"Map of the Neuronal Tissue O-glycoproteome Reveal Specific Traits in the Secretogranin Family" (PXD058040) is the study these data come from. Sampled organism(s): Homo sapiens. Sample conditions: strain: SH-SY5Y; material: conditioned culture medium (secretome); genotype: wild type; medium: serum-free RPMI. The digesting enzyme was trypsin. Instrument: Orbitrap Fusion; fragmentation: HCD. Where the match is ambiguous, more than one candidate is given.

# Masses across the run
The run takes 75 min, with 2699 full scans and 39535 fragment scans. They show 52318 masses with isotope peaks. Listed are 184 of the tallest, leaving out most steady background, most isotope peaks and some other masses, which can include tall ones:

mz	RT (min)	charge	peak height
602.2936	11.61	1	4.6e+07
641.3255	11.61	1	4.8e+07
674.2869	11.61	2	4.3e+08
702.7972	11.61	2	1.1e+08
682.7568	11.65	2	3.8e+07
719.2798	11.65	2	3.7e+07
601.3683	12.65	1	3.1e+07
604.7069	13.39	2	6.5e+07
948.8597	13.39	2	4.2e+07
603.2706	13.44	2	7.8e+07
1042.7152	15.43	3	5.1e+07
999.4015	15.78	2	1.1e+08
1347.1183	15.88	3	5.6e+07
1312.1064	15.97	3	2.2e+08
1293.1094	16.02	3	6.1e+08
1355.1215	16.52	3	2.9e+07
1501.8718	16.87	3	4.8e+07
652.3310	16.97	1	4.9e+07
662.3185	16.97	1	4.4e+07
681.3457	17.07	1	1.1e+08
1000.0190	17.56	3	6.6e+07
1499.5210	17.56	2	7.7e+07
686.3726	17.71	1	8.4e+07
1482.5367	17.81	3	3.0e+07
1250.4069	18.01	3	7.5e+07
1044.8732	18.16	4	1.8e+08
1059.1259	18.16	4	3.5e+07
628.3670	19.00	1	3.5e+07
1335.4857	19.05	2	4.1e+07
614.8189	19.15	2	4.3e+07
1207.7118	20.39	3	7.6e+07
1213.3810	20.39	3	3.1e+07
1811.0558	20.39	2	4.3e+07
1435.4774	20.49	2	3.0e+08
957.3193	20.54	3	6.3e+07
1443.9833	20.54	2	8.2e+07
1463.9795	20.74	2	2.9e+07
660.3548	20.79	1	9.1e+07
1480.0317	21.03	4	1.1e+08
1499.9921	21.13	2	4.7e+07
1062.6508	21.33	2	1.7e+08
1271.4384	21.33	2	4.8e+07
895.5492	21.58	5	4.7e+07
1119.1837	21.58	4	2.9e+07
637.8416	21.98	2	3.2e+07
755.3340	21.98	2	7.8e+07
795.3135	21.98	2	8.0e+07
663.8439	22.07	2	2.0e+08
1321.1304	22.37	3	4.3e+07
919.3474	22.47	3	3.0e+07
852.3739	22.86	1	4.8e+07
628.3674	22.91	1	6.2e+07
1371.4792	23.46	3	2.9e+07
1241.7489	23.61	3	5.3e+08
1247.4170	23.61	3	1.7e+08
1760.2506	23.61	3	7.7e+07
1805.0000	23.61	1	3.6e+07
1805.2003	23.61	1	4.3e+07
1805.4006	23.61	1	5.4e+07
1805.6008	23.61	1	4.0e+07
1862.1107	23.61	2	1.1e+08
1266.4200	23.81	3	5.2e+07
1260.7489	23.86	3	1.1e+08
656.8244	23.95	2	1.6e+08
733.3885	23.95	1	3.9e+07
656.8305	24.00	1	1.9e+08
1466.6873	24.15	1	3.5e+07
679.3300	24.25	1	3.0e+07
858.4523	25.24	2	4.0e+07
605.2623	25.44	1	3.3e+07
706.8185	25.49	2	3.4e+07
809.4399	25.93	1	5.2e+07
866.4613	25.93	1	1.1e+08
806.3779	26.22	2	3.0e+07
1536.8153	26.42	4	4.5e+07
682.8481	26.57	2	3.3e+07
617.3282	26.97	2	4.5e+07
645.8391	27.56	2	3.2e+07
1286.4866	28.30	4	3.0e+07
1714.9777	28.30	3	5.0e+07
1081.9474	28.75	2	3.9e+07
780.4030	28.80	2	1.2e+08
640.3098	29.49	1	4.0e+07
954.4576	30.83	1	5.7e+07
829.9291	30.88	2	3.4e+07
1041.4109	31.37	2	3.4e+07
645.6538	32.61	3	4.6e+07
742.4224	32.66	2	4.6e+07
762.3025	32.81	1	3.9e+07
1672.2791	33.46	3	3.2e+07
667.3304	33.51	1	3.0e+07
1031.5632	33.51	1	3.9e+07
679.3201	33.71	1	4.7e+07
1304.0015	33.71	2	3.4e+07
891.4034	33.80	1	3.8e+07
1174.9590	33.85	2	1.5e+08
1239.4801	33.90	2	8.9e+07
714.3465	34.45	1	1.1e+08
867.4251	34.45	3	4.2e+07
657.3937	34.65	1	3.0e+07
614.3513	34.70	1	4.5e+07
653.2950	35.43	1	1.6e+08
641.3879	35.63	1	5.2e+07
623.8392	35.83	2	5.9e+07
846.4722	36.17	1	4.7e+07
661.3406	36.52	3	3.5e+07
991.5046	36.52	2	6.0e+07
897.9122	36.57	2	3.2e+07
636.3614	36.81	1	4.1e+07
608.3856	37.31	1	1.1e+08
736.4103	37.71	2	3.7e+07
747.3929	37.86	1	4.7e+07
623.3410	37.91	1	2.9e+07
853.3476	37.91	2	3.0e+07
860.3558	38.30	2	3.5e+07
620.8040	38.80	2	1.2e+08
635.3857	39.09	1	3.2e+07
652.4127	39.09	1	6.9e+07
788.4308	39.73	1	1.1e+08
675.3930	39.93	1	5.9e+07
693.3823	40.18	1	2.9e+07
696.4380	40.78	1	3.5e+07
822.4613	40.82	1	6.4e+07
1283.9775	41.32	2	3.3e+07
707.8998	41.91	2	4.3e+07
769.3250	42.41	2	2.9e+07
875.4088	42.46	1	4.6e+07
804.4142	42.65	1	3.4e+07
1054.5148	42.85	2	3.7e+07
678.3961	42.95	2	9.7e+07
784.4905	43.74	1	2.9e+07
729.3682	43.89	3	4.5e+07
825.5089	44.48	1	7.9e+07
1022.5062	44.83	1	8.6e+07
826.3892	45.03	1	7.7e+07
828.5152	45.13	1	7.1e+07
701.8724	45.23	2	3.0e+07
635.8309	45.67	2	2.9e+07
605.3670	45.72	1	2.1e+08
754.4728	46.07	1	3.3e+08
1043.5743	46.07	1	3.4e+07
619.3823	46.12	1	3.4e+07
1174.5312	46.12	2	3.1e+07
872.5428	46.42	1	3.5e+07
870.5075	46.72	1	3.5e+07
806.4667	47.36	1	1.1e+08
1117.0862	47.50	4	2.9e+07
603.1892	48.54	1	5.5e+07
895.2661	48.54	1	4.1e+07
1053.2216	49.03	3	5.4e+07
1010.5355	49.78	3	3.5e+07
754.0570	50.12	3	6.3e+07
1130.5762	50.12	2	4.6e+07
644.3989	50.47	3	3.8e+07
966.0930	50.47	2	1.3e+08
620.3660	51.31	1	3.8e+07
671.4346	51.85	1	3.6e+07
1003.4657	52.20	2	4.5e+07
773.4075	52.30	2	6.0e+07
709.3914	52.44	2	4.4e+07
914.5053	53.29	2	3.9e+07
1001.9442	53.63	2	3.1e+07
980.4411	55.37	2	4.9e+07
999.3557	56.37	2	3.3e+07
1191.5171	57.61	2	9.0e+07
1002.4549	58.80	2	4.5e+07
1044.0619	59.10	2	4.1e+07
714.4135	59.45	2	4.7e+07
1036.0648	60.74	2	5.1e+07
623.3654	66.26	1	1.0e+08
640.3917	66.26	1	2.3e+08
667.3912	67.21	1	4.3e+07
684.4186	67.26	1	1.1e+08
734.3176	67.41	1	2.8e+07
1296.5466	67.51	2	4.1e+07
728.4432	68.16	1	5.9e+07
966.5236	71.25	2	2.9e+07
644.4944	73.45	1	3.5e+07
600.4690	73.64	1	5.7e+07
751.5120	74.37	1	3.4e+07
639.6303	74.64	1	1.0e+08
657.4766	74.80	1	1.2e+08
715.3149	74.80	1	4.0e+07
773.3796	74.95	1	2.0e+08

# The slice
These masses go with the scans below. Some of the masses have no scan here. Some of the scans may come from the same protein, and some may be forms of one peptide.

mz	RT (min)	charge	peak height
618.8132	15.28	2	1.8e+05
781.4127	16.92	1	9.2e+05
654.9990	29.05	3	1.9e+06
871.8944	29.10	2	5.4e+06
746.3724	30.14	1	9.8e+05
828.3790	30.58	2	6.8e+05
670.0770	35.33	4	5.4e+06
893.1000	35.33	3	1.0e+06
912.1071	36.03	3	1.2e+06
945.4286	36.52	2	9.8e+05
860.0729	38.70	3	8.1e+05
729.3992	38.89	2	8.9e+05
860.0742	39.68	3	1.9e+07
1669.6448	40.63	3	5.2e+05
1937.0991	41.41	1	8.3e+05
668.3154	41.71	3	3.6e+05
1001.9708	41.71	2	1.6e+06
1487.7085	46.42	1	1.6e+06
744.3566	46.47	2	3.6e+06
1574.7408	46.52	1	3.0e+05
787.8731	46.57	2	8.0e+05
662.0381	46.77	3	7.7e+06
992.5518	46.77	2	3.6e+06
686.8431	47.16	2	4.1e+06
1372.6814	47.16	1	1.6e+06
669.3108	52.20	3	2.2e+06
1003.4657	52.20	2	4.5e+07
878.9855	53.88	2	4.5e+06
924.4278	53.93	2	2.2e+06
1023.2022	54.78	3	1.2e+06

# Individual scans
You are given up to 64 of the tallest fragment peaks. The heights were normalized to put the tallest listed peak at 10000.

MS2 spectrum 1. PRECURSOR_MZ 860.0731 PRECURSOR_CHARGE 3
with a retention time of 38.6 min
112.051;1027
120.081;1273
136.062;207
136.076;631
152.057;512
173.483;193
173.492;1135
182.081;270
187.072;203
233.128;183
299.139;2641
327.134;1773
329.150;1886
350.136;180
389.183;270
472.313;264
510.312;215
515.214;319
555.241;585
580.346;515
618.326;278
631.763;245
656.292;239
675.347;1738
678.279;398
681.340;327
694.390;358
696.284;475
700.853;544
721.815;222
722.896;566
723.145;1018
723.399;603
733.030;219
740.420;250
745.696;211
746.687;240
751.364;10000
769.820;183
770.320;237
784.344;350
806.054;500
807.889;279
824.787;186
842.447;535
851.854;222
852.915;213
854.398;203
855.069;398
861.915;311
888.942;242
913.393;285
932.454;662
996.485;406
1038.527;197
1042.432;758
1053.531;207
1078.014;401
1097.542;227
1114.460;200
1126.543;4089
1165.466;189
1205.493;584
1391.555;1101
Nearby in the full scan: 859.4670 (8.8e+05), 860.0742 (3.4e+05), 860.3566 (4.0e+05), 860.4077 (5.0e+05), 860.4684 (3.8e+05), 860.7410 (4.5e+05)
Best candidate: YYPYQSFQTPQHPSFLFQD(cam)K
Posterior probability: 20%
Alternatives: YYPYQSFQTPQHPSFLFQDK(cam) [10%]
These differ only in where the modification sits.
Fragment assignments under the best match: 751.36 = y18+++ | 1126.54 = y18++ | 299.14 = a2 | 327.13 = b2 | 120.08 = F immonium | 932.45 = y15++ | 136.08 = Y immonium | 700.85 = y11++ | 996.49 = y16++ | 1078.01 = y17++ | 389.18 = int PYQ | 888.94 = y14++ | 854.40 = p-NH3+++ | 1038.53 = y8

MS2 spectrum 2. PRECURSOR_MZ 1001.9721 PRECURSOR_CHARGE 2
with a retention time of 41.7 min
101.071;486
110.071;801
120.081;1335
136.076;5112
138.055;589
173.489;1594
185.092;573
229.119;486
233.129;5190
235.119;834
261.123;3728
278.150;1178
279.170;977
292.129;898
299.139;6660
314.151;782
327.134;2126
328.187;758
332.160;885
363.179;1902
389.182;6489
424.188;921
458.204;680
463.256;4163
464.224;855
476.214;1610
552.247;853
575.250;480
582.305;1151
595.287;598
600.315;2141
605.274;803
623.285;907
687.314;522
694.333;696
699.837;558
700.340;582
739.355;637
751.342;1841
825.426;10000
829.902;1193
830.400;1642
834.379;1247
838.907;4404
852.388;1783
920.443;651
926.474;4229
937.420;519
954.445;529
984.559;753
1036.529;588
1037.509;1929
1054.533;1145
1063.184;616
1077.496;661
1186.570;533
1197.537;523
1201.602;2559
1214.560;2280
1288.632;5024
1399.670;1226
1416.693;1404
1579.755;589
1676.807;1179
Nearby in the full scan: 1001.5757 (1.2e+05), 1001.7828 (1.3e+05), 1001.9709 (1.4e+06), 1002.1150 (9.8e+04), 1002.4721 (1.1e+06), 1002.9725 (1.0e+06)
Best candidate: YYPYQSFQTPQHPSFL
Posterior probability: 99%
Alternatives: -
Fragment assignments: 825.43 = y7 | 299.14 = a2 | 389.18 = int PYQ | 233.13 = int YP-CO | 136.08 = Y immonium | 1288.63 = y11 | 838.91 = y14++ | 926.47 = y8 | 463.26 = y4 | 261.12 = int YP | 1201.60 = y10 | 600.32 = y5 | 327.13 = b2 | 1037.51 = y9-NH3 | 363.18 = int PQH | 751.34 = int PYQSFQ | 830.40 = y14-NH3++ | 476.21 = int PYQS | 1416.69 = y12 | 120.08 = F immonium | 1399.67 = y12-NH3 | 829.90 = y14-H2O++ | 1676.81 = y14 | 582.31 = y5-H2O | 1054.53 = y9 | 279.17 = y2 | 424.19 = b3 | 623.29 = int PYQSF | 292.13 = int YQ | 332.16 = int PSF | 464.22 = int TPQH | 552.25 = int YPYQ | 235.12 = int HP | 110.07 = H immonium | 314.15 = int PSF-H2O | 694.33 = int PQHPSF | 920.44 = y15++ | 1579.76 = y13 | 1036.53 = y9-H2O | 700.34 = y12-NH3++ | 185.09 = int PS | 101.07 = Q immonium

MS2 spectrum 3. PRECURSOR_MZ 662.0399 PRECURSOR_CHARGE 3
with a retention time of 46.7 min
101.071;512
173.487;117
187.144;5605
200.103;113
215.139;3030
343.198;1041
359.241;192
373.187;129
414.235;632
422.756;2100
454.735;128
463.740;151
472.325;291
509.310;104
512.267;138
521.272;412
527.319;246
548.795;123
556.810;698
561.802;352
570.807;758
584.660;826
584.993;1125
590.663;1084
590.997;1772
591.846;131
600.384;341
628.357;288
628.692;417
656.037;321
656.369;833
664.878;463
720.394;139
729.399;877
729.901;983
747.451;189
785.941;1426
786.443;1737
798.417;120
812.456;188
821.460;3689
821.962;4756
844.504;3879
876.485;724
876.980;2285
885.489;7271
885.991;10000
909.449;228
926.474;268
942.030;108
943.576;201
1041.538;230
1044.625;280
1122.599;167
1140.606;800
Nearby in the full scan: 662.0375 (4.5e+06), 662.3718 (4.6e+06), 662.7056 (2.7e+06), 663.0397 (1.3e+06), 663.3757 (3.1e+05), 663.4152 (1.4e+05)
Best candidate: TLQALEFHTVPFQLLAR
Posterior probability: 99%
Alternatives: -
Fragment assignments: 885.99 = y15++ M+1 | 885.49 = y15++ | 187.14 = a2 | 821.96 = y14++ M+1 | 844.50 = y7 | 821.46 = y14++ | 215.14 = b2 | 876.98 = y15-NH3++ | 422.76 = y7++ | 591.00 = y15+++ M+1 | 786.44 = y13++ M+1 | 785.94 = y13++ | 590.66 = y15+++ | 343.20 = b3 | 729.90 = y12++ M+1 | 729.40 = y12++ | 1140.61 = b10 | 570.81 = b10++ | 876.49 = y15-H2O++ | 414.24 = b4 | 101.07 = Q immonium | 664.88 = y11++ | 628.69 = y16+++ M+1 | 521.27 = b9++ | 561.80 = b10-H2O++ | 600.38 = y5 | 656.04 = p-H2O+++ | 472.33 = y4 | 628.36 = y16+++ | 1044.63 = y9 | 527.32 = b5 | 1041.54 = b9 | 943.58 = y8 | 359.24 = y3 | 747.45 = y6 | 812.46 = y14-H2O++ | 1122.60 = b10-H2O | 720.39 = y12-H2O++ | 512.27 = b9-H2O++ | 373.19 = int PFQ | 200.10 = int QA | 942.03 = y16++ | 509.31 = b5-H2O

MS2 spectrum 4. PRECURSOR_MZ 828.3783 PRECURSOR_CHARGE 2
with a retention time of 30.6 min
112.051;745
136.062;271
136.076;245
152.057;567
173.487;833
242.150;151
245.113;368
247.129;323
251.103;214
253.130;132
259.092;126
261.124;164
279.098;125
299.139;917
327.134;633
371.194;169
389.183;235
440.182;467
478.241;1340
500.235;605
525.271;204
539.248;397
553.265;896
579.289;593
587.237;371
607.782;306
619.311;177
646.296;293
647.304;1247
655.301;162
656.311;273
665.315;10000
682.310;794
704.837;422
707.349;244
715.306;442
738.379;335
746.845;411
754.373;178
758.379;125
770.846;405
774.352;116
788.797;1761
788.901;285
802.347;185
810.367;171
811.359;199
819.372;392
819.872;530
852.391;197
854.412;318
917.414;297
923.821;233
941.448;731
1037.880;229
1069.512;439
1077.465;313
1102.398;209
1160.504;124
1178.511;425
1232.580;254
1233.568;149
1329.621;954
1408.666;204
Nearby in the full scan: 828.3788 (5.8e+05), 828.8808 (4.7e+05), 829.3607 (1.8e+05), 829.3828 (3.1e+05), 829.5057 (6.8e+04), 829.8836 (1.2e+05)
Against scan 2, the neutral mass is about 347.19 Da lighter. Shared peaks include scan 2's b2. Moved by the same mass: that scan's y5 to 253.13 (y2 here), y7 to 478.24 (y4 here), y8 to 579.29 (y5 here), y9 to 707.35 (y6 here), y10 to 854.41 (y7 here).
Best candidate: YYPYQSFQTPQHP
Posterior probability: 99%
Alternatives: -
Fragment assignments: 665.32 = y11++ | 478.24 = y4 | 1329.62 = y11 | 299.14 = a2 | 941.45 = y8 | 327.13 = b2 | 579.29 = y5 | 819.87 = p-NH3++ | 715.31 = b5 | 1069.51 = y9 | 1178.51 = b9 | 746.85 = y12++ | 770.85 = b12++ | 819.37 = p-H2O++ | 854.41 = y7 | 1077.47 = b8 | 607.78 = y10-H2O++ | 656.31 = y11-H2O++ | 1232.58 = y10 | 136.08 = Y immonium | 707.35 = y6 | 389.18 = int PYQ | 802.35 = b6 | 261.12 = int YP | 253.13 = y2 | 1160.50 = b9-H2O

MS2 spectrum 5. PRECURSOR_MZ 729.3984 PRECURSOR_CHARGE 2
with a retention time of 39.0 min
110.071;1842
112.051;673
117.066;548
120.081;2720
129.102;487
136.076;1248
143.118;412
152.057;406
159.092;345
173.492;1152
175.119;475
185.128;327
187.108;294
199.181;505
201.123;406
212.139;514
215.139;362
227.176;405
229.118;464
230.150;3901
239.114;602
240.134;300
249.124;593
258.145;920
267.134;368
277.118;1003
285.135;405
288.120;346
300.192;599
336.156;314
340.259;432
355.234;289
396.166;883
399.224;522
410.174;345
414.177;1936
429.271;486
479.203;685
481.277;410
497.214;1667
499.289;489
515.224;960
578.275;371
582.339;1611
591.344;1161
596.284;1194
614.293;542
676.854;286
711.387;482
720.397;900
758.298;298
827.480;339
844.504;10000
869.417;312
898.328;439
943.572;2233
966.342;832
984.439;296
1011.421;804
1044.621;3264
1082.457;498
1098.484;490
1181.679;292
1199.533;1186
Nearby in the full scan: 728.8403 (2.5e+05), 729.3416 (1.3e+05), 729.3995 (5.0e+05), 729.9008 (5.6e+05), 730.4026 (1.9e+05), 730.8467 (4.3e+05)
Relative to scan 3, this peptide measures about 526.32 Da lighter. Shared peaks include that scan's y7, y8 and y9. Moved by the same mass: scan 3's b9 to 515.22 (b4 here), b10 to 614.29 (b5 here).
Best candidate: EFHTVPFQLLAR
Posterior probability: 90%
Alternatives: -
Fragment assignments: 844.50 = y7 | 1044.62 = y9 | 120.08 = F immonium | 943.57 = y8 | 414.18 = b3 | 110.07 = H immonium | 497.21 = b4-H2O | 582.34 = y10-H2O++ | 596.28 = b5-H2O | 591.34 = y10++ | 277.12 = b2 | 515.22 = b4 | 720.40 = p-H2O++ | 396.17 = b3-H2O | 239.11 = int HT | 249.12 = a2 | 614.29 = b5 | 199.18 = int LL-CO | 175.12 = y1 | 201.12 = int TV | 227.18 = int LL | 285.14 = int FH | 827.48 = y7-NH3 | 185.13 = int LA | 1181.68 = y10 | 355.23 = int QLL

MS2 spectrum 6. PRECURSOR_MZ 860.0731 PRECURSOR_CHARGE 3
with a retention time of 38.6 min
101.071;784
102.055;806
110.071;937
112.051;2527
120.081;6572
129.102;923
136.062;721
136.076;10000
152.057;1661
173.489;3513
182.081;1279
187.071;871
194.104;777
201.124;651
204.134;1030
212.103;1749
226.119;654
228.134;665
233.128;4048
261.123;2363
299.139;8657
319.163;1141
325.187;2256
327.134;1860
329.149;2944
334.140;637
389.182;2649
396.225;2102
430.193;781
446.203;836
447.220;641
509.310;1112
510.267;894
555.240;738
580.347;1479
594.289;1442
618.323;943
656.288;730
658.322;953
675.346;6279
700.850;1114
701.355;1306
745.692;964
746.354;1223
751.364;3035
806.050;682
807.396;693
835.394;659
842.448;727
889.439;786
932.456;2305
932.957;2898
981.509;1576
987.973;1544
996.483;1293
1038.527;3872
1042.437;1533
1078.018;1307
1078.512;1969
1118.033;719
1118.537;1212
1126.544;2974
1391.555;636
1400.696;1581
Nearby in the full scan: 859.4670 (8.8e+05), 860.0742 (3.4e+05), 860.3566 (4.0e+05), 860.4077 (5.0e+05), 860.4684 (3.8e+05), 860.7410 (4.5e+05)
Best candidate: YYPYQSFQTPQHPSFLFQDK(cam)
Posterior probability: 50%
Alternatives: YYPYQSFQTPQHPSFLFQD(cam)K [25%]
These differ only in where the modification sits.
Fragment assignments under the best match: 136.08 = Y immonium | 299.14 = a2 | 120.08 = F immonium | 233.13 = int YP-CO | 1038.53 = y8 | 751.36 = y18+++ | 1126.54 = y18++ | 932.96 = y15++ M+1 | 389.18 = int PYQ | 261.12 = int YP | 932.46 = y15++ | 1078.51 = y17++ M+1 | 327.13 = b2 | 1400.70 = y11 | 987.97 = y16-NH3++ | 594.29 = y4 | 1078.02 = y17++ | 701.36 = y11++ M+1 | 996.48 = y16++ | 1118.54 = y18-NH3++ M+1 | 319.16 = y2 | 700.85 = y11++ | 204.13 = y1 | 110.07 = H immonium | 101.07 = Q immonium | 430.19 = y3-NH3 | 1118.03 = y18-NH3++ | 226.12 = int PQ | 447.22 = y3

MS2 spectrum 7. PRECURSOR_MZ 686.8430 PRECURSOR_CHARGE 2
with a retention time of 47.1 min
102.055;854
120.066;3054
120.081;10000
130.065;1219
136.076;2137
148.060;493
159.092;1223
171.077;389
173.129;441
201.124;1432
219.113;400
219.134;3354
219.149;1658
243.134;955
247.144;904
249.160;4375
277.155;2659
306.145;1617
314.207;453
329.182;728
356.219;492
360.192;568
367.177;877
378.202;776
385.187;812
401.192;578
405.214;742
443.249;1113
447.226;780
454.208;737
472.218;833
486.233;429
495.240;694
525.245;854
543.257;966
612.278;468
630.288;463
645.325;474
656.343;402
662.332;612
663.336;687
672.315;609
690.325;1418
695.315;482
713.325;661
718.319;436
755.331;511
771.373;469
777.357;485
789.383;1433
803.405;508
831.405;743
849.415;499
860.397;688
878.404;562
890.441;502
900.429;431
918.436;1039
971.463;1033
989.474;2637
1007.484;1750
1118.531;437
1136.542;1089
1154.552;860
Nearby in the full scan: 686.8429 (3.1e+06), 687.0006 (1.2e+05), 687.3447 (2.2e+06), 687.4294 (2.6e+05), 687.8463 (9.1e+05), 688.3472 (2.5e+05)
Best candidate: IYTSPTWSAFVT
Posterior probability: 99%
Alternatives: -
Fragment assignments: 120.08 = F immonium | 249.16 = a2 | 219.13 = y2 | 120.07 = y1 | 277.16 = b2 | 989.47 = b9-H2O | 136.08 = Y immonium | 1007.48 = b9 | 219.15 = int FV-CO | 306.15 = int SAF | 201.12 = y2-H2O | 690.33 = int PTWSAF | 159.09 = W immonium | 1136.54 = b10-H2O | 918.44 = b8-H2O | 543.26 = int PTWSA | 247.14 = int FV | 367.18 = int PTW-H2O | 1154.55 = b10 | 102.06 = y1-H2O | 472.22 = int SPTW | 385.19 = int PTW | 447.23 = b4-H2O | 378.20 = b3 | 831.41 = b7-H2O | 405.21 = int SAFV | 663.34 = b6 | 360.19 = b3-H2O | 890.44 = y8-H2O | 849.42 = b7 | 645.33 = b6-H2O | 219.11 = int AF

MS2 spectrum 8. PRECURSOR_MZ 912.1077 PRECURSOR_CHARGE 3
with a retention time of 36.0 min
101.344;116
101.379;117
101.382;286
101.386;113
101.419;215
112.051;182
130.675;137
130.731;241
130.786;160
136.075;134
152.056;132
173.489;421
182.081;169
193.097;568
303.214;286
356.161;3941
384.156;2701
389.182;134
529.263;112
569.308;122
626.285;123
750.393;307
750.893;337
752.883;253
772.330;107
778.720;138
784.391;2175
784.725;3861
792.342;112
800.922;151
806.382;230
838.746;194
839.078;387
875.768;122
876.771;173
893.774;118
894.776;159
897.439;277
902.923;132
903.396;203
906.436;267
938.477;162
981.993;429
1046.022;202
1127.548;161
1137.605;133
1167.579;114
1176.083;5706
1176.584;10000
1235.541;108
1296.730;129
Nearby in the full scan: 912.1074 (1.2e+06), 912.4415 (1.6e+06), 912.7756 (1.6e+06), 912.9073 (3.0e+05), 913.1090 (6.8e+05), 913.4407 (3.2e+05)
Best candidate: (cam)-YYPYQSFQTPQHPSFLFQDKR
Posterior probability: 35%
Alternatives: -
Fragment assignments: 1176.58 = y19++ M+1 | 1176.08 = y19++ | 356.16 = a2 | 784.73 = y19+++ M+1 | 384.16 = b2 | 784.39 = y19+++ | 193.10 = a1 | 981.99 = y16++ | 839.08 = y20+++ M+1 | 750.89 = y12++ M+1 | 750.39 = y12++ | 303.21 = y2 | 906.44 = p-NH3+++ | 1046.02 = y17++ | 838.75 = y20+++ | 938.48 = y15++ | 1127.55 = y18++ | 800.92 = y13++ | 136.08 = Y immonium | 389.18 = int PYQ | 1137.61 = y9 | 569.31 = y9++ | 1167.58 = y19-NH3++ | 1235.54 = b9 | 772.33 = b5

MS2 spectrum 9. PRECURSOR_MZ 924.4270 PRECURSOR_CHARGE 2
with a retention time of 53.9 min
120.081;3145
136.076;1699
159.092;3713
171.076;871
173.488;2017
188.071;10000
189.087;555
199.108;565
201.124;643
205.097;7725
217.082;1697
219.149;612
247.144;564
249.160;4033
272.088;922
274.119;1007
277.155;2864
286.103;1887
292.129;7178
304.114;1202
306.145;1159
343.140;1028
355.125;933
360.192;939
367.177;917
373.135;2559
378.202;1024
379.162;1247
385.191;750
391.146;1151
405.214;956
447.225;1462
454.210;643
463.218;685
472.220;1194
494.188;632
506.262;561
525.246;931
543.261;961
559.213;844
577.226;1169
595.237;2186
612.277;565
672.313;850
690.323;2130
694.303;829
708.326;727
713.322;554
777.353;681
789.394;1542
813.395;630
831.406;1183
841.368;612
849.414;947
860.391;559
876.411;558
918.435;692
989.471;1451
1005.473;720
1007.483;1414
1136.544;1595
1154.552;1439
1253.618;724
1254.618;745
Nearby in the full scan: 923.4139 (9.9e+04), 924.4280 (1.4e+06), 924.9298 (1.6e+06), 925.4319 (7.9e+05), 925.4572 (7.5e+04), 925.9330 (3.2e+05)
Relative to scan 7, this peptide measures about 475.17 Da heavier. Shared peaks include scan 7's b2, b3, b7, b9 and b10. Shifted by that mass: that scan's y1 to 595.24 (y5 here), y2 to 694.30 (y6 here).
Best candidate: IYTSPTWSAFVTDSSW
Posterior probability: 99%
Alternatives: -
Fragment assignments: 205.10 = y1 | 292.13 = y2 | 249.16 = a2 | 159.09 = W immonium | 120.08 = F immonium | 277.16 = b2 | 595.24 = y5 | 690.32 = int PTWSAF | 286.10 = int TDS-H2O | 136.08 = Y immonium | 217.08 = int TD | 1136.54 = b10-H2O | 447.23 = b4-H2O | 989.47 = b9-H2O | 1154.55 = b10 | 1007.48 = b9 | 379.16 = y3 | 304.11 = int TDS | 472.22 = int SPTW | 831.41 = b7-H2O | 577.23 = y5-H2O | 306.15 = int SAF | 391.15 = int TDSS | 378.20 = b3 | 274.12 = y2-H2O | 405.21 = int SAFV | 849.41 = b7 | 360.19 = b3-H2O | 171.08 = int TS-H2O | 694.30 = y6 | 1254.62 = b11 M+1 | 1253.62 = b11 | 918.44 = b8-H2O | 463.22 = int FVTD | 201.12 = int VT | 494.19 = y4 | 841.37 = y7 | 219.15 = int FV-CO | 199.11 = int PT | 247.14 = int FV | 189.09 = int TS

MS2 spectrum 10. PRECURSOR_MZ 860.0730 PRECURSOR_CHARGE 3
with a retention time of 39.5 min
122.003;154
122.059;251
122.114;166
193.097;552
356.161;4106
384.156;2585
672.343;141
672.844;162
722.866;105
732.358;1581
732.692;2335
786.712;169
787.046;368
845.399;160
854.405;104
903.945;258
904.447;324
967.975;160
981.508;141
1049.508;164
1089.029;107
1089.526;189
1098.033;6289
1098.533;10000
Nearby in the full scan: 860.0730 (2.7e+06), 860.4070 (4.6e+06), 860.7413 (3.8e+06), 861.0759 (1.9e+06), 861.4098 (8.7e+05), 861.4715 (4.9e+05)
Best candidate: (cam)-YYPYQSFQTPQHPSFLFQDK
Posterior probability: 35%
Alternatives: -
Fragment assignments: 1098.53 = y18++ M+1 | 1098.03 = y18++ | 356.16 = a2 | 384.16 = b2 | 732.69 = y18+++ M+1 | 732.36 = y18+++ | 193.10 = a1 | 787.05 = y19+++ M+1 | 904.45 = y15++ M+1 | 903.95 = y15++ | 1089.53 = y18-NH3++ | 786.71 = y19+++ | 1049.51 = y17++ | 672.84 = y11++ M+1 | 967.98 = y16++ | 672.34 = y11++ | 981.51 = y8 | 1089.03 = y18-H2O++ | 722.87 = y12++ | 854.41 = p-NH3+++

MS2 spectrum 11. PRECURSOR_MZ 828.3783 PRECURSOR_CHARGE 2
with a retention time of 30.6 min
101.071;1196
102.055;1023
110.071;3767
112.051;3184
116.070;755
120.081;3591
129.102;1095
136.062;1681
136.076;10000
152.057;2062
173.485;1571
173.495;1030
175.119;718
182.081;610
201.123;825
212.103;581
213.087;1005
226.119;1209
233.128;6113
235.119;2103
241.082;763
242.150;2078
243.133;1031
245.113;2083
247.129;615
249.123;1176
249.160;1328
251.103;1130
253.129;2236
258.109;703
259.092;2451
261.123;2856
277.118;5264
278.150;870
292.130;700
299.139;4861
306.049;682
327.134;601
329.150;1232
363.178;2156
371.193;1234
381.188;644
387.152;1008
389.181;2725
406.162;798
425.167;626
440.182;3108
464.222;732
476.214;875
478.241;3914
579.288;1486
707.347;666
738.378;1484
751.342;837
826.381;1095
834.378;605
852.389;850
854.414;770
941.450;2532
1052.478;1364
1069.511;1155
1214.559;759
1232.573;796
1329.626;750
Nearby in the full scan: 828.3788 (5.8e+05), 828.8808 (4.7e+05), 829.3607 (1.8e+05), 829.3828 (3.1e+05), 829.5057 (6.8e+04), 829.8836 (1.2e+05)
The same precursor as scan 4 and at about the same time. Recurring here: scan 4's y4, y5, y6, y7, y8, y9, y10 and y11.
Best candidate: YYPYQSFQTPQHP
Posterior probability: 99%
Alternatives: -
Fragment assignments: 136.08 = Y immonium | 299.14 = a2 | 478.24 = y4 | 110.07 = H immonium | 120.08 = F immonium | 389.18 = int PYQ | 941.45 = y8 | 253.13 = y2 | 363.18 = y3-H2O | 235.12 = y2-H2O | 579.29 = y5 | 1052.48 = y9-NH3 | 101.07 = Q immonium | 1069.51 = y9 | 476.21 = int PYQS | 751.34 = int PYQSFQ | 1232.57 = y10 | 854.41 = y7 | 1214.56 = y10-H2O | 116.07 = y1 | 1329.63 = y11 | 464.22 = int TPQH | 707.35 = y6 | 381.19 = y3 | 327.13 = b2

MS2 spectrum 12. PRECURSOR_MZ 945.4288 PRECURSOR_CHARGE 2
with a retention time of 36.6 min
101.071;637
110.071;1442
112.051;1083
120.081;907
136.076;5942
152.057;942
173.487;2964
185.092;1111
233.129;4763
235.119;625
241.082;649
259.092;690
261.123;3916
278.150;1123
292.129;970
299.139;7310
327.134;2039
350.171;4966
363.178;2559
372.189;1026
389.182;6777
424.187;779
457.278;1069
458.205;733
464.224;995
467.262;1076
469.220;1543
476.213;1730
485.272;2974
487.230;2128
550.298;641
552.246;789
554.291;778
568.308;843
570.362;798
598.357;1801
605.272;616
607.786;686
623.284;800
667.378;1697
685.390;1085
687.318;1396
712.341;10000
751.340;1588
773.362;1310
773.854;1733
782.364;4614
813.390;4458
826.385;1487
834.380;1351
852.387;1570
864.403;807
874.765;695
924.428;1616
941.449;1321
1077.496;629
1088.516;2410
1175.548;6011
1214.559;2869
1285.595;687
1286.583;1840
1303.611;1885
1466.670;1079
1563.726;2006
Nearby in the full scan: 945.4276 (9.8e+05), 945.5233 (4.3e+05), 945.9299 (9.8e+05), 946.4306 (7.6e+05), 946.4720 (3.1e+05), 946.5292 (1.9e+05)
Relative to scan 2, this peptide measures about 113.09 Da lighter. Shared peaks include scan 2's b2 and b3. Moved by the same mass: that scan's y4 to 350.17 (y3 here), y5 to 487.23 (y4 here), y7 to 712.34 (y6 here), y8 to 813.39 (y7 here), y9 to 941.45 (y8 here).
Best candidate: YYPYQSFQTPQHPSF
Posterior probability: 99%
Alternatives: -
Fragment assignments: 712.34 = y6 | 299.14 = a2 | 389.18 = int PYQ | 1175.55 = y10 | 136.08 = Y immonium | 350.17 = y3 | 233.13 = int YP-CO | 782.36 = y13++ | 813.39 = y7 | 261.12 = int YP | 363.18 = int PQH | 1088.52 = y9 | 487.23 = y4 | 327.13 = b2 | 1563.73 = y13 | 1303.61 = y11 | 1286.58 = y11-NH3 | 773.85 = y13-NH3++ | 476.21 = int PYQS | 924.43 = y8-NH3 | 751.34 = int PYQSFQ | 469.22 = y4-H2O | 110.07 = H immonium | 941.45 = y8 | 773.36 = y13-H2O++ | 185.09 = int PS | 1466.67 = y12 | 464.22 = int TPQH | 292.13 = int YQ | 120.08 = F immonium | 623.28 = int PYQSF | 552.25 = int YPYQ | 424.19 = b3 | 1285.60 = y11-H2O | 101.07 = Q immonium | 235.12 = int HP

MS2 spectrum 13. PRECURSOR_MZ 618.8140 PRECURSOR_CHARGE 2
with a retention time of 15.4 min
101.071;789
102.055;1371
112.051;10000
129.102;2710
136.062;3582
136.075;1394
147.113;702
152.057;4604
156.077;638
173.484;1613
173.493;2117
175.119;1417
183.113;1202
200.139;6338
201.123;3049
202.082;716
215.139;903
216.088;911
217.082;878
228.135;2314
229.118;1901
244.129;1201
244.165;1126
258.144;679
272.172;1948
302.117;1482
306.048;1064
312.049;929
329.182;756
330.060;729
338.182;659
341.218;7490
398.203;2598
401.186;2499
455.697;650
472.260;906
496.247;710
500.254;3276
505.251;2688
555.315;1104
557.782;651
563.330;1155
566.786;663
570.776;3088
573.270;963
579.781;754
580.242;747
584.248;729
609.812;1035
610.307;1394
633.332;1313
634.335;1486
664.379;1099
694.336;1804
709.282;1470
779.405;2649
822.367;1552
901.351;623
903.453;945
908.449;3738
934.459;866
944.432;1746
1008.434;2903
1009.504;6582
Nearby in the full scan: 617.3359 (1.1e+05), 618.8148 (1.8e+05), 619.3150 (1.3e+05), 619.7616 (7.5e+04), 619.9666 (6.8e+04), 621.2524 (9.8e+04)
Best candidate: NLTEDTYKPR
Posterior probability: 99%
Alternatives: -
Fragment assignments: 1009.50 = y8 | 200.14 = a2 | 908.45 = y7 | 505.25 = y8++ | 779.41 = y6 | 228.14 = b2 | 272.17 = y2 | 175.12 = y1 | 136.08 = Y immonium | 610.31 = p-NH3++ | 102.06 = E immonium | 563.33 = y4 | 664.38 = y5 | 609.81 = p-H2O++ | 329.18 = b3 | 496.25 = y8-H2O++

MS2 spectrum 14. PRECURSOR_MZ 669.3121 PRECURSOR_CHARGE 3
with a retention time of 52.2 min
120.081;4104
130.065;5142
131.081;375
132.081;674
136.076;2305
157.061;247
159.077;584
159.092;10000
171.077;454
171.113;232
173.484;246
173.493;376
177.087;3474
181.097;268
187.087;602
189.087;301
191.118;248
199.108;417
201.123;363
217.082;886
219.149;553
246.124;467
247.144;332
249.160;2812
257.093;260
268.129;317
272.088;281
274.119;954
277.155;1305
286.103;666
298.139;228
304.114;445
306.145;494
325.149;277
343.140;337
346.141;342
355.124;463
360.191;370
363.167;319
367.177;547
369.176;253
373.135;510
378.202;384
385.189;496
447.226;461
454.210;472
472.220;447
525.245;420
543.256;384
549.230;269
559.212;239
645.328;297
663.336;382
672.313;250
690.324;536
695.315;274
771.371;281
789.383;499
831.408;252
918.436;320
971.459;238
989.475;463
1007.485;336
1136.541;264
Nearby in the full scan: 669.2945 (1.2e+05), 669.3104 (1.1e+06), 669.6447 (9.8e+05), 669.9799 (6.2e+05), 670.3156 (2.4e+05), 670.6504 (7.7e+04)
Compared with scan 9, this peptide measures about 158.08 Da heavier. The peaks in common include that scan's b2, b3 and b9. Shifted by that mass: that scan's y1 to 363.17 (y3 here).
Best candidate: IYTSPTWSAFVTDSSWSA
Posterior probability: 90%
Alternatives: -
Fragment assignments: 159.09 = W immonium | 120.08 = F immonium | 177.09 = y2 | 249.16 = a2 | 136.08 = Y immonium | 277.16 = b2 | 274.12 = int WS | 217.08 = int TD | 286.10 = int TDS-H2O | 159.08 = y2-H2O | 219.15 = int FV-CO | 367.18 = int PTW-H2O | 690.32 = int PTWSAF | 385.19 = int PTW | 306.15 = int SAF | 246.12 = int WS-CO | 989.48 = b9-H2O | 447.23 = b4-H2O | 171.08 = int TS-H2O | 472.22 = int SPTW | 304.11 = int TDS | 199.11 = int PT | 378.20 = b3 | 543.26 = int PTWSA | 663.34 = b6 | 360.19 = b3-H2O | 201.12 = int VT | 1007.49 = b9 | 247.14 = int FV | 918.44 = b8-H2O | 363.17 = y3 | 189.09 = int TS | 645.33 = b6-H2O | 181.10 = int PT-H2O | 1136.54 = b10-H2O | 831.41 = b7-H2O | 171.11 = int PT-CO

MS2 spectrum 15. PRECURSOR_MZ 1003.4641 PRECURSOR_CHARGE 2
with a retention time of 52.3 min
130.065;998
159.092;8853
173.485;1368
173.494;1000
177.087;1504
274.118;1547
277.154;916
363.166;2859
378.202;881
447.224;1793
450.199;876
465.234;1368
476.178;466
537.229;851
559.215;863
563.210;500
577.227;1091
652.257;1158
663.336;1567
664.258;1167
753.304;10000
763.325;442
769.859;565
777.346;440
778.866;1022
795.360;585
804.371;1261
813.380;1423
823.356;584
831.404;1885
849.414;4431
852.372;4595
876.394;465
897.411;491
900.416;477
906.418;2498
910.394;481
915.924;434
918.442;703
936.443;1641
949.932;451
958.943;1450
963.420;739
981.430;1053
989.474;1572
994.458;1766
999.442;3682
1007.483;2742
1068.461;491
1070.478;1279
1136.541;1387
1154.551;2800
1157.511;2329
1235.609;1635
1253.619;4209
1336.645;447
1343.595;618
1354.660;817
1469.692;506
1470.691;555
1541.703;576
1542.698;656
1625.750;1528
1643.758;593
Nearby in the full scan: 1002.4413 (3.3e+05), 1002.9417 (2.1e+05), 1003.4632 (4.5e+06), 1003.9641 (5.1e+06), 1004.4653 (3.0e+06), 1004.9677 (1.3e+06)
The same neutral mass as scan 14, at another charge and at about the same time. Recurring here: that scan's b2, b3, b6, b9, y2 and y3.
Best candidate: IYTSPTWSAFVTDSSWSA
Posterior probability: 99%
Alternatives: -
Fragment assignments: 753.30 = y7 | 159.09 = W immonium | 852.37 = y8 | 849.41 = b7 | 1253.62 = b11 | 999.44 = y9 | 363.17 = y3 | 1154.55 = b10 | 1007.48 = b9 | 1157.51 = y11 | 831.40 = b7-H2O | 447.22 = b4-H2O | 994.46 = p-H2O++ | 936.44 = b8 | 1235.61 = b11-H2O | 989.47 = b9-H2O | 663.34 = b6 | 274.12 = int WS | 1625.75 = b15-H2O | 177.09 = y2 | 1136.54 = b10-H2O | 465.23 = b4 | 1070.48 = y10 | 652.26 = y6 | 981.43 = y9-H2O | 277.15 = b2 | 378.20 = b3 | 450.20 = y4 | 537.23 = y5 | 1354.66 = b12 | 918.44 = b8-H2O | 1542.70 = y14 M+1 | 1343.60 = y12 | 1643.76 = b15 | 1541.70 = y14 | 1470.69 = b13 M+1 | 1469.69 = b13 | 476.18 = int DSSW | 1336.65 = b12-H2O

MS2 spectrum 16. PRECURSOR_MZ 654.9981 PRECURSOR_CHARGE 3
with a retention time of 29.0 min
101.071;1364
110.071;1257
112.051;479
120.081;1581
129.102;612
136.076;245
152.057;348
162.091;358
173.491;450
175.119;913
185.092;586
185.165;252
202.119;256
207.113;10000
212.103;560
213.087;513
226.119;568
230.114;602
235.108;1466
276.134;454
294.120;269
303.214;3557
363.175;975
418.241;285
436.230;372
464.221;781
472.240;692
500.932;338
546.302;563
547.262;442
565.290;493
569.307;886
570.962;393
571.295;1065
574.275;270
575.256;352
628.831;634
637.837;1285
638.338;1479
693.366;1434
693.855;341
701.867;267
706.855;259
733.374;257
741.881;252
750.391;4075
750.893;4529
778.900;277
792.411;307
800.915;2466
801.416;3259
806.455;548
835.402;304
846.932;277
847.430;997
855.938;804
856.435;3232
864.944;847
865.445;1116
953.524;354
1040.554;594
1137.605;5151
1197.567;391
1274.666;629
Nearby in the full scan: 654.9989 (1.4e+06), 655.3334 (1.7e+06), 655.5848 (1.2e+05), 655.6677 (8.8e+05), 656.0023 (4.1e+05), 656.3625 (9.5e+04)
Best candidate: SFQTPQHPSFLFQDKR
Posterior probability: 99%
Alternatives: -
Fragment assignments: 207.11 = a2 | 1137.61 = y9 | 750.89 = y12++ M+1 | 750.39 = y12++ | 303.21 = y2 | 801.42 = y13++ M+1 | 856.44 = y14-NH3++ | 800.92 = y13++ | 120.08 = F immonium | 638.34 = y10++ M+1 | 235.11 = b2 | 693.37 = y5 | 101.07 = Q immonium | 637.84 = y10++ | 110.07 = H immonium | 865.45 = y14++ M+1 | 363.18 = int PQH | 175.12 = y1 | 569.31 = y9++ | 864.94 = y14++ | 855.94 = y14-H2O++ | 628.83 = y10-H2O++ | 1274.67 = y10 | 230.11 = int QT | 1040.55 = y8 | 185.09 = int PS | 226.12 = int PQ | 546.30 = y4 | 212.10 = int QT-H2O | 806.46 = y6 | 276.13 = int FQ | 547.26 = int PQHPS | 953.52 = y7 | 418.24 = y3 | 701.87 = y11++ | 202.12 = int QT-CO | 741.88 = y12-NH3++

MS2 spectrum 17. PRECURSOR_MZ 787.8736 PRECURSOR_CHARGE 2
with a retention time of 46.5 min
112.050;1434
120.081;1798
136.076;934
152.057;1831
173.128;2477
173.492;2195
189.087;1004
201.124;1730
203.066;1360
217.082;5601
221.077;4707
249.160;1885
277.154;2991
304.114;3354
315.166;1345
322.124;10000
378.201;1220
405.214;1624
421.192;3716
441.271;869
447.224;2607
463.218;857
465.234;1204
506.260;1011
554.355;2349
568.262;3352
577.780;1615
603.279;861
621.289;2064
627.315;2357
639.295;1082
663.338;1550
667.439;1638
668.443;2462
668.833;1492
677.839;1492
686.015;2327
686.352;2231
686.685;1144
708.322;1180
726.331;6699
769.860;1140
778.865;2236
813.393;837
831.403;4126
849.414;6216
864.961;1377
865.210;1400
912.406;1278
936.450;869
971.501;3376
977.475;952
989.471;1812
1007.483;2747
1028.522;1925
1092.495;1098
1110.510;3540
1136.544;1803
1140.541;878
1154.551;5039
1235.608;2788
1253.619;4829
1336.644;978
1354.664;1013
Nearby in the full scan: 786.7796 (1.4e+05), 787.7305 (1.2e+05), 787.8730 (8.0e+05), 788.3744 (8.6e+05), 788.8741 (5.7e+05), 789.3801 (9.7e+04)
Relative to scan 7, the neutral mass is about 202.06 Da heavier. Recurring here: scan 7's b2, b3, b6, b7, b9 and b10. Shifted by that mass: scan 7's y1 to 322.12 (y3 here), y2 to 421.19 (y4 here).
Best candidate: IYTSPTWSAFVTDS
Posterior probability: 99%
Alternatives: -
Fragment assignments: 322.12 = y3 | 726.33 = y7 | 849.41 = b7 | 217.08 = int TD | 1154.55 = b10 | 1253.62 = b11 | 221.08 = y2 | 831.40 = b7-H2O | 421.19 = y4 | 1110.51 = y10 | 304.11 = y3-H2O | 568.26 = y5 | 277.15 = b2 | 1235.61 = b11-H2O | 1007.48 = b9 | 447.22 = b4-H2O | 173.13 = int VT-CO | 778.87 = p-H2O++ | 621.29 = y6-H2O | 249.16 = a2 | 989.47 = b9-H2O | 1136.54 = b10-H2O | 120.08 = F immonium | 201.12 = int VT | 405.21 = int SAFV | 663.34 = b6 | 203.07 = y2-H2O | 912.41 = y8 | 378.20 = b3 | 465.23 = b4 | 708.32 = y7-H2O | 1092.50 = y10-H2O | 639.30 = y6 | 1354.66 = b12 | 189.09 = int TS | 1336.64 = b12-H2O | 136.08 = Y immonium | 936.45 = b8 | 463.22 = int FVTD

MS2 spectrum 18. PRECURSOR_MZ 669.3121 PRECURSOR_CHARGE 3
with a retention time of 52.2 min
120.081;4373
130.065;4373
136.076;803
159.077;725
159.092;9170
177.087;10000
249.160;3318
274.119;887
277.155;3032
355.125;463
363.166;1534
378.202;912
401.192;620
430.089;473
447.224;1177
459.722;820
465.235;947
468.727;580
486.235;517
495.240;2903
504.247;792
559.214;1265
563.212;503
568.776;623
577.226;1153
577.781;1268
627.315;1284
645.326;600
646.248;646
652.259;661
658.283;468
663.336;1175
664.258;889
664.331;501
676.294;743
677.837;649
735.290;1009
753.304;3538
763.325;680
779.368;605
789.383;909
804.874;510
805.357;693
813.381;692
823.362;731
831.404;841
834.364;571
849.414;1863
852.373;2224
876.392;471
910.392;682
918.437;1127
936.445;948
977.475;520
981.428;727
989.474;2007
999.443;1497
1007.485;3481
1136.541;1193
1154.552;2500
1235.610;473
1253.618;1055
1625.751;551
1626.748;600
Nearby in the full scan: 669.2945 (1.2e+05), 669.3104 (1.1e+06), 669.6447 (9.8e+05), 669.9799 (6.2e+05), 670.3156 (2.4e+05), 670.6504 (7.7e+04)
Same precursor as scan 14 and at about the same time. Shared peaks include scan 14's b2, b3, b6, b9, y2 and y3.
Best candidate: IYTSPTWSAFVTDSSWSA
Posterior probability: 99%
Alternatives: -
Fragment assignments: 177.09 = y2 | 159.09 = W immonium | 120.08 = F immonium | 753.30 = y7 | 1007.49 = b9 | 249.16 = a2 | 277.16 = b2 | 1154.55 = b10 | 852.37 = y8 | 989.47 = b9-H2O | 849.41 = b7 | 363.17 = y3 | 999.44 = y9 | 1136.54 = b10-H2O | 447.22 = b4-H2O | 663.34 = b6 | 918.44 = b8-H2O | 1253.62 = b11 | 735.29 = y7-H2O | 936.45 = b8 | 465.24 = b4 | 378.20 = b3 | 274.12 = int WS | 831.40 = b7-H2O | 136.08 = Y immonium | 981.43 = y9-H2O | 159.08 = y2-H2O | 652.26 = y6 | 645.33 = b6-H2O | 1626.75 = b15-H2O M+1 | 834.36 = y8-H2O | 1625.75 = b15-H2O | 1235.61 = b11-H2O

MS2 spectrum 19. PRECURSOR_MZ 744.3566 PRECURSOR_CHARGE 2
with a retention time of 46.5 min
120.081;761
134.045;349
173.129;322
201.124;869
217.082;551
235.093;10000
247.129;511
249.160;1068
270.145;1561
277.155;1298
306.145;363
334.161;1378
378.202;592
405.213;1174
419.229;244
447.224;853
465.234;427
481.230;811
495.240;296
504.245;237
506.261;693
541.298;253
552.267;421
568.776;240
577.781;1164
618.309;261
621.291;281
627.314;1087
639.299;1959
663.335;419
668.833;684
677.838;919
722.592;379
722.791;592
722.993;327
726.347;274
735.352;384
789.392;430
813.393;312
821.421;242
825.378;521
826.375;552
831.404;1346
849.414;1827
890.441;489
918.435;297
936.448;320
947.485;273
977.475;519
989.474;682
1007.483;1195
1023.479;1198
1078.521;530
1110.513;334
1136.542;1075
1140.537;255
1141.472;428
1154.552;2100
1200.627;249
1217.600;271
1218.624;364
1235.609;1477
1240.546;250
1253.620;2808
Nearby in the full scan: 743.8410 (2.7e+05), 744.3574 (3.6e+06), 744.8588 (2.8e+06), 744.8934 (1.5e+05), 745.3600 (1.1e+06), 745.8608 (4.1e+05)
Relative to scan 17, this peptide measures about 87.03 Da lighter. The peaks in common include that scan's b3, b4, b6, b7, b8, b9, b10 and b11. Shifted by that mass: that scan's y2 to 134.05 (y1 here), y3 to 235.09 (y2 here), y4 to 334.16 (y3 here), y5 to 481.23 (y4 here), y6 to 552.27 (y5 here).
Best candidate: IYTSPTWSAFVTD
Posterior probability: 99%
Alternatives: -
Fragment assignments: 235.09 = y2 | 1253.62 = b11 | 1154.55 = b10 | 639.30 = y6 | 849.41 = b7 | 1235.61 = b11-H2O | 334.16 = y3 | 831.40 = b7-H2O | 277.16 = b2 | 1023.48 = y9 | 1007.48 = b9 | 405.21 = int SAFV | 1136.54 = b10-H2O | 249.16 = a2 | 201.12 = int VT | 447.22 = b4-H2O | 481.23 = y4 | 120.08 = F immonium | 989.47 = b9-H2O | 378.20 = b3 | 826.38 = y7 M+1 | 217.08 = y2-H2O | 825.38 = y7 | 465.23 = b4 | 552.27 = y5 | 663.34 = b6 | 735.35 = p-H2O++ | 306.15 = int SAF | 134.05 = y1 | 1110.51 = y10 | 173.13 = int VT-CO | 936.45 = b8 | 918.44 = b8-H2O | 621.29 = y6-H2O | 419.23 = int AFVT | 821.42 = a7

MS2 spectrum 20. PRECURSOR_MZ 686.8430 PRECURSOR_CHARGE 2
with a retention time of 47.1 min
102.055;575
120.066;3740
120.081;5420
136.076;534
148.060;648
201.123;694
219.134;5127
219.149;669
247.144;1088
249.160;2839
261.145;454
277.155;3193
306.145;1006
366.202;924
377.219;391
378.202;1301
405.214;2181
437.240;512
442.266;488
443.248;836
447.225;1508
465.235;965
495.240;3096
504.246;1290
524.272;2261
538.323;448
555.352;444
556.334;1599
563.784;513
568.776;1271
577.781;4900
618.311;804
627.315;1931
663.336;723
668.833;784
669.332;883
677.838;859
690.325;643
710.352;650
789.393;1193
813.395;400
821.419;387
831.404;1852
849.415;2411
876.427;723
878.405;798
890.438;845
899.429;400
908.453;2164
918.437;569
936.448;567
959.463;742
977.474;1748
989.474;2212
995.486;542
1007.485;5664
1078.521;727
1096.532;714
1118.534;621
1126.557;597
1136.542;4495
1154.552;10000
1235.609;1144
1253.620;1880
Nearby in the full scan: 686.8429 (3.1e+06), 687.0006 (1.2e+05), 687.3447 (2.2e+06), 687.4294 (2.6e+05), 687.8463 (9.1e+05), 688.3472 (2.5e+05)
The same precursor as scan 7 and at about the same time. Recurring here: scan 7's b2, b3, b6, b7, b9, b10, y1 and y2.
Best candidate: IYTSPTWSAFVT
Posterior probability: 99%
Alternatives: -
Fragment assignments: 1154.55 = b10 | 1007.49 = b9 | 120.08 = F immonium | 219.13 = y2 | 1136.54 = b10-H2O | 120.07 = y1 | 277.16 = b2 | 249.16 = a2 | 849.42 = b7 | 524.27 = y5 | 989.47 = b9-H2O | 405.21 = int SAFV | 908.45 = y8 | 1253.62 = b11 | 831.40 = b7-H2O | 977.47 = y9-H2O | 447.23 = b4-H2O | 378.20 = b3 | 1235.61 = b11-H2O | 247.14 = int FV | 306.15 = int SAF | 465.24 = b4 | 366.20 = y3 | 677.84 = p-H2O++ | 890.44 = y8-H2O | 1078.52 = y10-H2O | 663.34 = b6 | 1096.53 = y10 | 201.12 = y2-H2O | 219.15 = int FV-CO | 710.35 = y6 | 690.33 = int PTWSAF | 1126.56 = a10 | 102.06 = y1-H2O | 918.44 = b8-H2O | 936.45 = b8 | 995.49 = y9 | 136.08 = Y immonium | 437.24 = y4 | 821.42 = a7

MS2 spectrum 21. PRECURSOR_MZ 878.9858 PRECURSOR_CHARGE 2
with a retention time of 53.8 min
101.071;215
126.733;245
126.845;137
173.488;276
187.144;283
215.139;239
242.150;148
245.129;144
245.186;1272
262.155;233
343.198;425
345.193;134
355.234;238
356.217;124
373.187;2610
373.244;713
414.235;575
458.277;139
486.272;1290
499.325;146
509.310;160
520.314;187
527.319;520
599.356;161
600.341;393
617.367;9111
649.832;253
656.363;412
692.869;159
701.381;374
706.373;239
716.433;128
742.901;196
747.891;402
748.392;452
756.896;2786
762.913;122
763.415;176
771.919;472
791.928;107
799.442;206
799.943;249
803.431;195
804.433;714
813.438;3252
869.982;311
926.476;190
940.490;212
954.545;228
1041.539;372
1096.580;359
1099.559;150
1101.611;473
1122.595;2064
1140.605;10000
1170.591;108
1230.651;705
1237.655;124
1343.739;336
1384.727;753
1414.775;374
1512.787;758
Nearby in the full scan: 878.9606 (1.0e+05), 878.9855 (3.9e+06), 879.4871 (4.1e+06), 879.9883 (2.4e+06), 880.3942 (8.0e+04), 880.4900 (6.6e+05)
Relative to scan 3, the neutral mass is about 227.14 Da lighter. The peaks in common include scan 3's b2, b3, b4, b5, b9 and b10. Moved by the same mass: scan 3's y4 to 245.19 (y2 here), y5 to 373.24 (y3 here), y6 to 520.31 (y4 here), y7 to 617.37 (y5 here), y8 to 716.43 (y6 here).
Best candidate: TLQALEFHTVPFQLL
Posterior probability: 99%
Alternatives: -
Fragment assignments: 1140.61 = b10 | 617.37 = y5 | 813.44 = b14++ | 756.90 = b13++ | 373.19 = int PFQ | 1122.60 = b10-H2O | 486.27 = int PFQL | 245.19 = y2 | 1512.79 = b13 | 1384.73 = b12 | 804.43 = b14-H2O++ | 373.24 = y3 | 1230.65 = y10 | 414.24 = b4 | 527.32 = b5 | 1101.61 = y9 | 771.92 = y13++ | 748.39 = b13-H2O++ M+1 | 343.20 = b3 | 656.36 = b6 | 747.89 = b13-H2O++ | 600.34 = y5-NH3 | 1414.78 = y12 | 1041.54 = b9 | 1343.74 = y11 | 869.98 = p-H2O++ | 187.14 = a2 | 215.14 = b2 | 355.23 = y3-H2O | 954.55 = y8 | 101.07 = Q immonium | 940.49 = b8 | 803.43 = b7 | 520.31 = y4 | 763.42 = y13-H2O++ M+1 | 509.31 = b5-H2O | 692.87 = b12++ | 242.15 = int LQ | 499.33 = a5 | 245.13 = int PF | 716.43 = y6 | 356.22 = y3-NH3 | 1237.66 = b11 | 762.91 = y13-H2O++

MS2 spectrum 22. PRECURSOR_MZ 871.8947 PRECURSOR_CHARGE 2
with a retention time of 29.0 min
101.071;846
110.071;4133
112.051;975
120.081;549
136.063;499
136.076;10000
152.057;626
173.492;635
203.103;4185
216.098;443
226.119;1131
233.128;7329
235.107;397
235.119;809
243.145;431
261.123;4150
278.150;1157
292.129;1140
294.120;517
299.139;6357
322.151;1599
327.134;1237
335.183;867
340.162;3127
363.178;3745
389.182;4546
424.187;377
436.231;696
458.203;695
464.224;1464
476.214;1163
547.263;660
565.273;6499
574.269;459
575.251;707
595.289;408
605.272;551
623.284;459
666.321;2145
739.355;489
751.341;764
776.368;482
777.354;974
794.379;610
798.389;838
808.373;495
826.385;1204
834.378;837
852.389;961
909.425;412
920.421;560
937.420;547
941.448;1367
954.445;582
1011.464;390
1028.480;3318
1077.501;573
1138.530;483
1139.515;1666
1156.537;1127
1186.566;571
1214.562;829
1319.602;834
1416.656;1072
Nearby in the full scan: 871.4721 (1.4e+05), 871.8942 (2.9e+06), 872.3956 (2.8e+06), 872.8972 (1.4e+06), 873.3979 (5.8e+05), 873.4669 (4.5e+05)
Compared with scan 4, the neutral mass is about 87.03 Da heavier. Shared peaks include scan 4's b2. Shifted by that mass: that scan's y2 to 340.16 (y3 here), y4 to 565.27 (y5 here), y5 to 666.32 (y6 here), y6 to 794.38 (y7 here), y7 to 941.45 (y8 here).
Best candidate: YYPYQSFQTPQHPS
Posterior probability: 99%
Alternatives: -
Fragment assignments: 136.08 = Y immonium | 233.13 = int YP-CO | 565.27 = y5 | 299.14 = a2 | 389.18 = y7-NH3++ | 203.10 = y2 | 261.12 = int YP | 110.07 = H immonium | 363.18 = int PQH | 1028.48 = y9 | 340.16 = y3 | 666.32 = y6 | 1139.52 = y10-NH3 | 322.15 = y3-H2O | 464.22 = int TPQH | 941.45 = y8 | 327.13 = b2 | 476.21 = int PYQS | 292.13 = int YQ | 226.12 = int PQ | 1156.54 = y10 | 1416.66 = y12 | 777.35 = y7-NH3 | 101.07 = Q immonium | 1319.60 = y11 | 235.12 = int HP | 751.34 = int PYQSFQ | 547.26 = y5-H2O | 794.38 = y7 | 120.08 = F immonium | 1138.53 = y10-H2O | 776.37 = y7-H2O | 623.28 = int PYQSF | 216.10 = int QS | 235.11 = int SF | 424.19 = b3

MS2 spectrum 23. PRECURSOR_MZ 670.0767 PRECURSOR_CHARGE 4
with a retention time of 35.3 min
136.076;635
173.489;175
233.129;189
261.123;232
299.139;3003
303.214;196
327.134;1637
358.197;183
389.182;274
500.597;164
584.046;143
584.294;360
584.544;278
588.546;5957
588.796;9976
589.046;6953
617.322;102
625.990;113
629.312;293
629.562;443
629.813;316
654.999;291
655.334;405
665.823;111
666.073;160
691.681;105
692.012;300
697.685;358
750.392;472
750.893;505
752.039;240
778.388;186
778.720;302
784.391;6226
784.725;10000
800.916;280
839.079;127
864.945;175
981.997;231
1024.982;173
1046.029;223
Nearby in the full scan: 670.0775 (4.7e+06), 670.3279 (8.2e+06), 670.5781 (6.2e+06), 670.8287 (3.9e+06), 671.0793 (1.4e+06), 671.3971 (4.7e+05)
Against scan 16, this peptide measures about 714.31 Da heavier. Shared peaks include that scan's y2, y12++, y13++ and y14++.
Best candidate: YYPYQSFQTPQHPSFLFQDKR
Posterior probability: 90%
Alternatives: -
Fragment assignments: 784.73 = y19+++ M+1 | 588.80 = y19++++ M+1 | 589.05 = y19++++ M+2 | 784.39 = y19+++ | 588.55 = y19++++ | 299.14 = a2 | 327.13 = b2 | 136.08 = Y immonium | 750.89 = y12++ M+1 | 750.39 = y12++ | 629.56 = y20++++ M+1 | 655.33 = y16+++ M+1 | 697.69 = y17+++ | 629.81 = y20++++ M+2 | 629.31 = y20++++ | 655.00 = y16+++ | 800.92 = y13++ | 389.18 = int PYQ | 752.04 = y18+++ | 982.00 = y16++ | 1046.03 = y17++ | 303.21 = y2 | 864.95 = y14++ | 500.60 = y12+++ | 666.07 = p-NH3++++ M+1 | 625.99 = y15+++ | 665.82 = p-NH3++++

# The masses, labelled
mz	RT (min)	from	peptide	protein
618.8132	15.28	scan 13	NLTEDTYKPR	LGALS3BP
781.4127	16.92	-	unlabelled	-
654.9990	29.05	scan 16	SFQTPQHPSFLFQDKR	LGALS3BP
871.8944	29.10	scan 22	YYPYQSFQTPQHPS	LGALS3BP
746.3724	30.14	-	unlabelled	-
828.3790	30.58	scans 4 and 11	YYPYQSFQTPQHP	LGALS3BP
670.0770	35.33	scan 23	YYPYQSFQTPQHPSFLFQDKR	LGALS3BP
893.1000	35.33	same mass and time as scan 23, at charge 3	YYPYQSFQTPQHPSFLFQDKR	LGALS3BP
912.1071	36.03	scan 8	(cam)-YYPYQSFQTPQHPSFLFQDKR (only a guess)	LGALS3BP, if the peptide is right
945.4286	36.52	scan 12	YYPYQSFQTPQHPSF	LGALS3BP
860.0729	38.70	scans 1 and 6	YYPYQSFQTPQHPSFLFQDK(cam) (only a guess)	LGALS3BP, if the peptide is right
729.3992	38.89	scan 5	EFHTVPFQLLAR	LGALS3BP
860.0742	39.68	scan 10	(cam)-YYPYQSFQTPQHPSFLFQDK (only a guess)	LGALS3BP, if the peptide is right
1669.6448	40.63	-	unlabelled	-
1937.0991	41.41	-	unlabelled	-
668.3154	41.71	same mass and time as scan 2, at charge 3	YYPYQSFQTPQHPSFL	LGALS3BP
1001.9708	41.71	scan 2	YYPYQSFQTPQHPSFL	LGALS3BP
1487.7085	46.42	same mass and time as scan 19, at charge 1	IYTSPTWSAFVTD	LGALS3BP
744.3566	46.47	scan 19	IYTSPTWSAFVTD	LGALS3BP
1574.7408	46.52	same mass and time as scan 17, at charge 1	IYTSPTWSAFVTDS	LGALS3BP
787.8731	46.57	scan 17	IYTSPTWSAFVTDS	LGALS3BP
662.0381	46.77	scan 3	TLQALEFHTVPFQLLAR	LGALS3BP
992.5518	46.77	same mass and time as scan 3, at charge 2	TLQALEFHTVPFQLLAR	LGALS3BP
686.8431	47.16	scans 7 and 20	IYTSPTWSAFVT	LGALS3BP
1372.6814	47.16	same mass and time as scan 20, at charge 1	IYTSPTWSAFVT	LGALS3BP
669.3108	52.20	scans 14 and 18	IYTSPTWSAFVTDSSWSA	LGALS3BP
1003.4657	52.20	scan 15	IYTSPTWSAFVTDSSWSA	LGALS3BP
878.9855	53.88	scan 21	TLQALEFHTVPFQLL	LGALS3BP
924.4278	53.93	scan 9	IYTSPTWSAFVTDSSW	LGALS3BP
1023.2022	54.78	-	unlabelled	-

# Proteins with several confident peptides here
- Scans 2, 3, 4, 5, 7, 9, 11, 12, 13, 14, 15, 16, 17, 18, 19, 20, 21, 22 and 23: 15 peptides of Galectin-3-binding protein (LGALS3BP, Q08380). These scans cover residues 377-393, 398-425 and 455-475 of its 585 residues. Scans 1, 6, 8 and 10 may belong here too.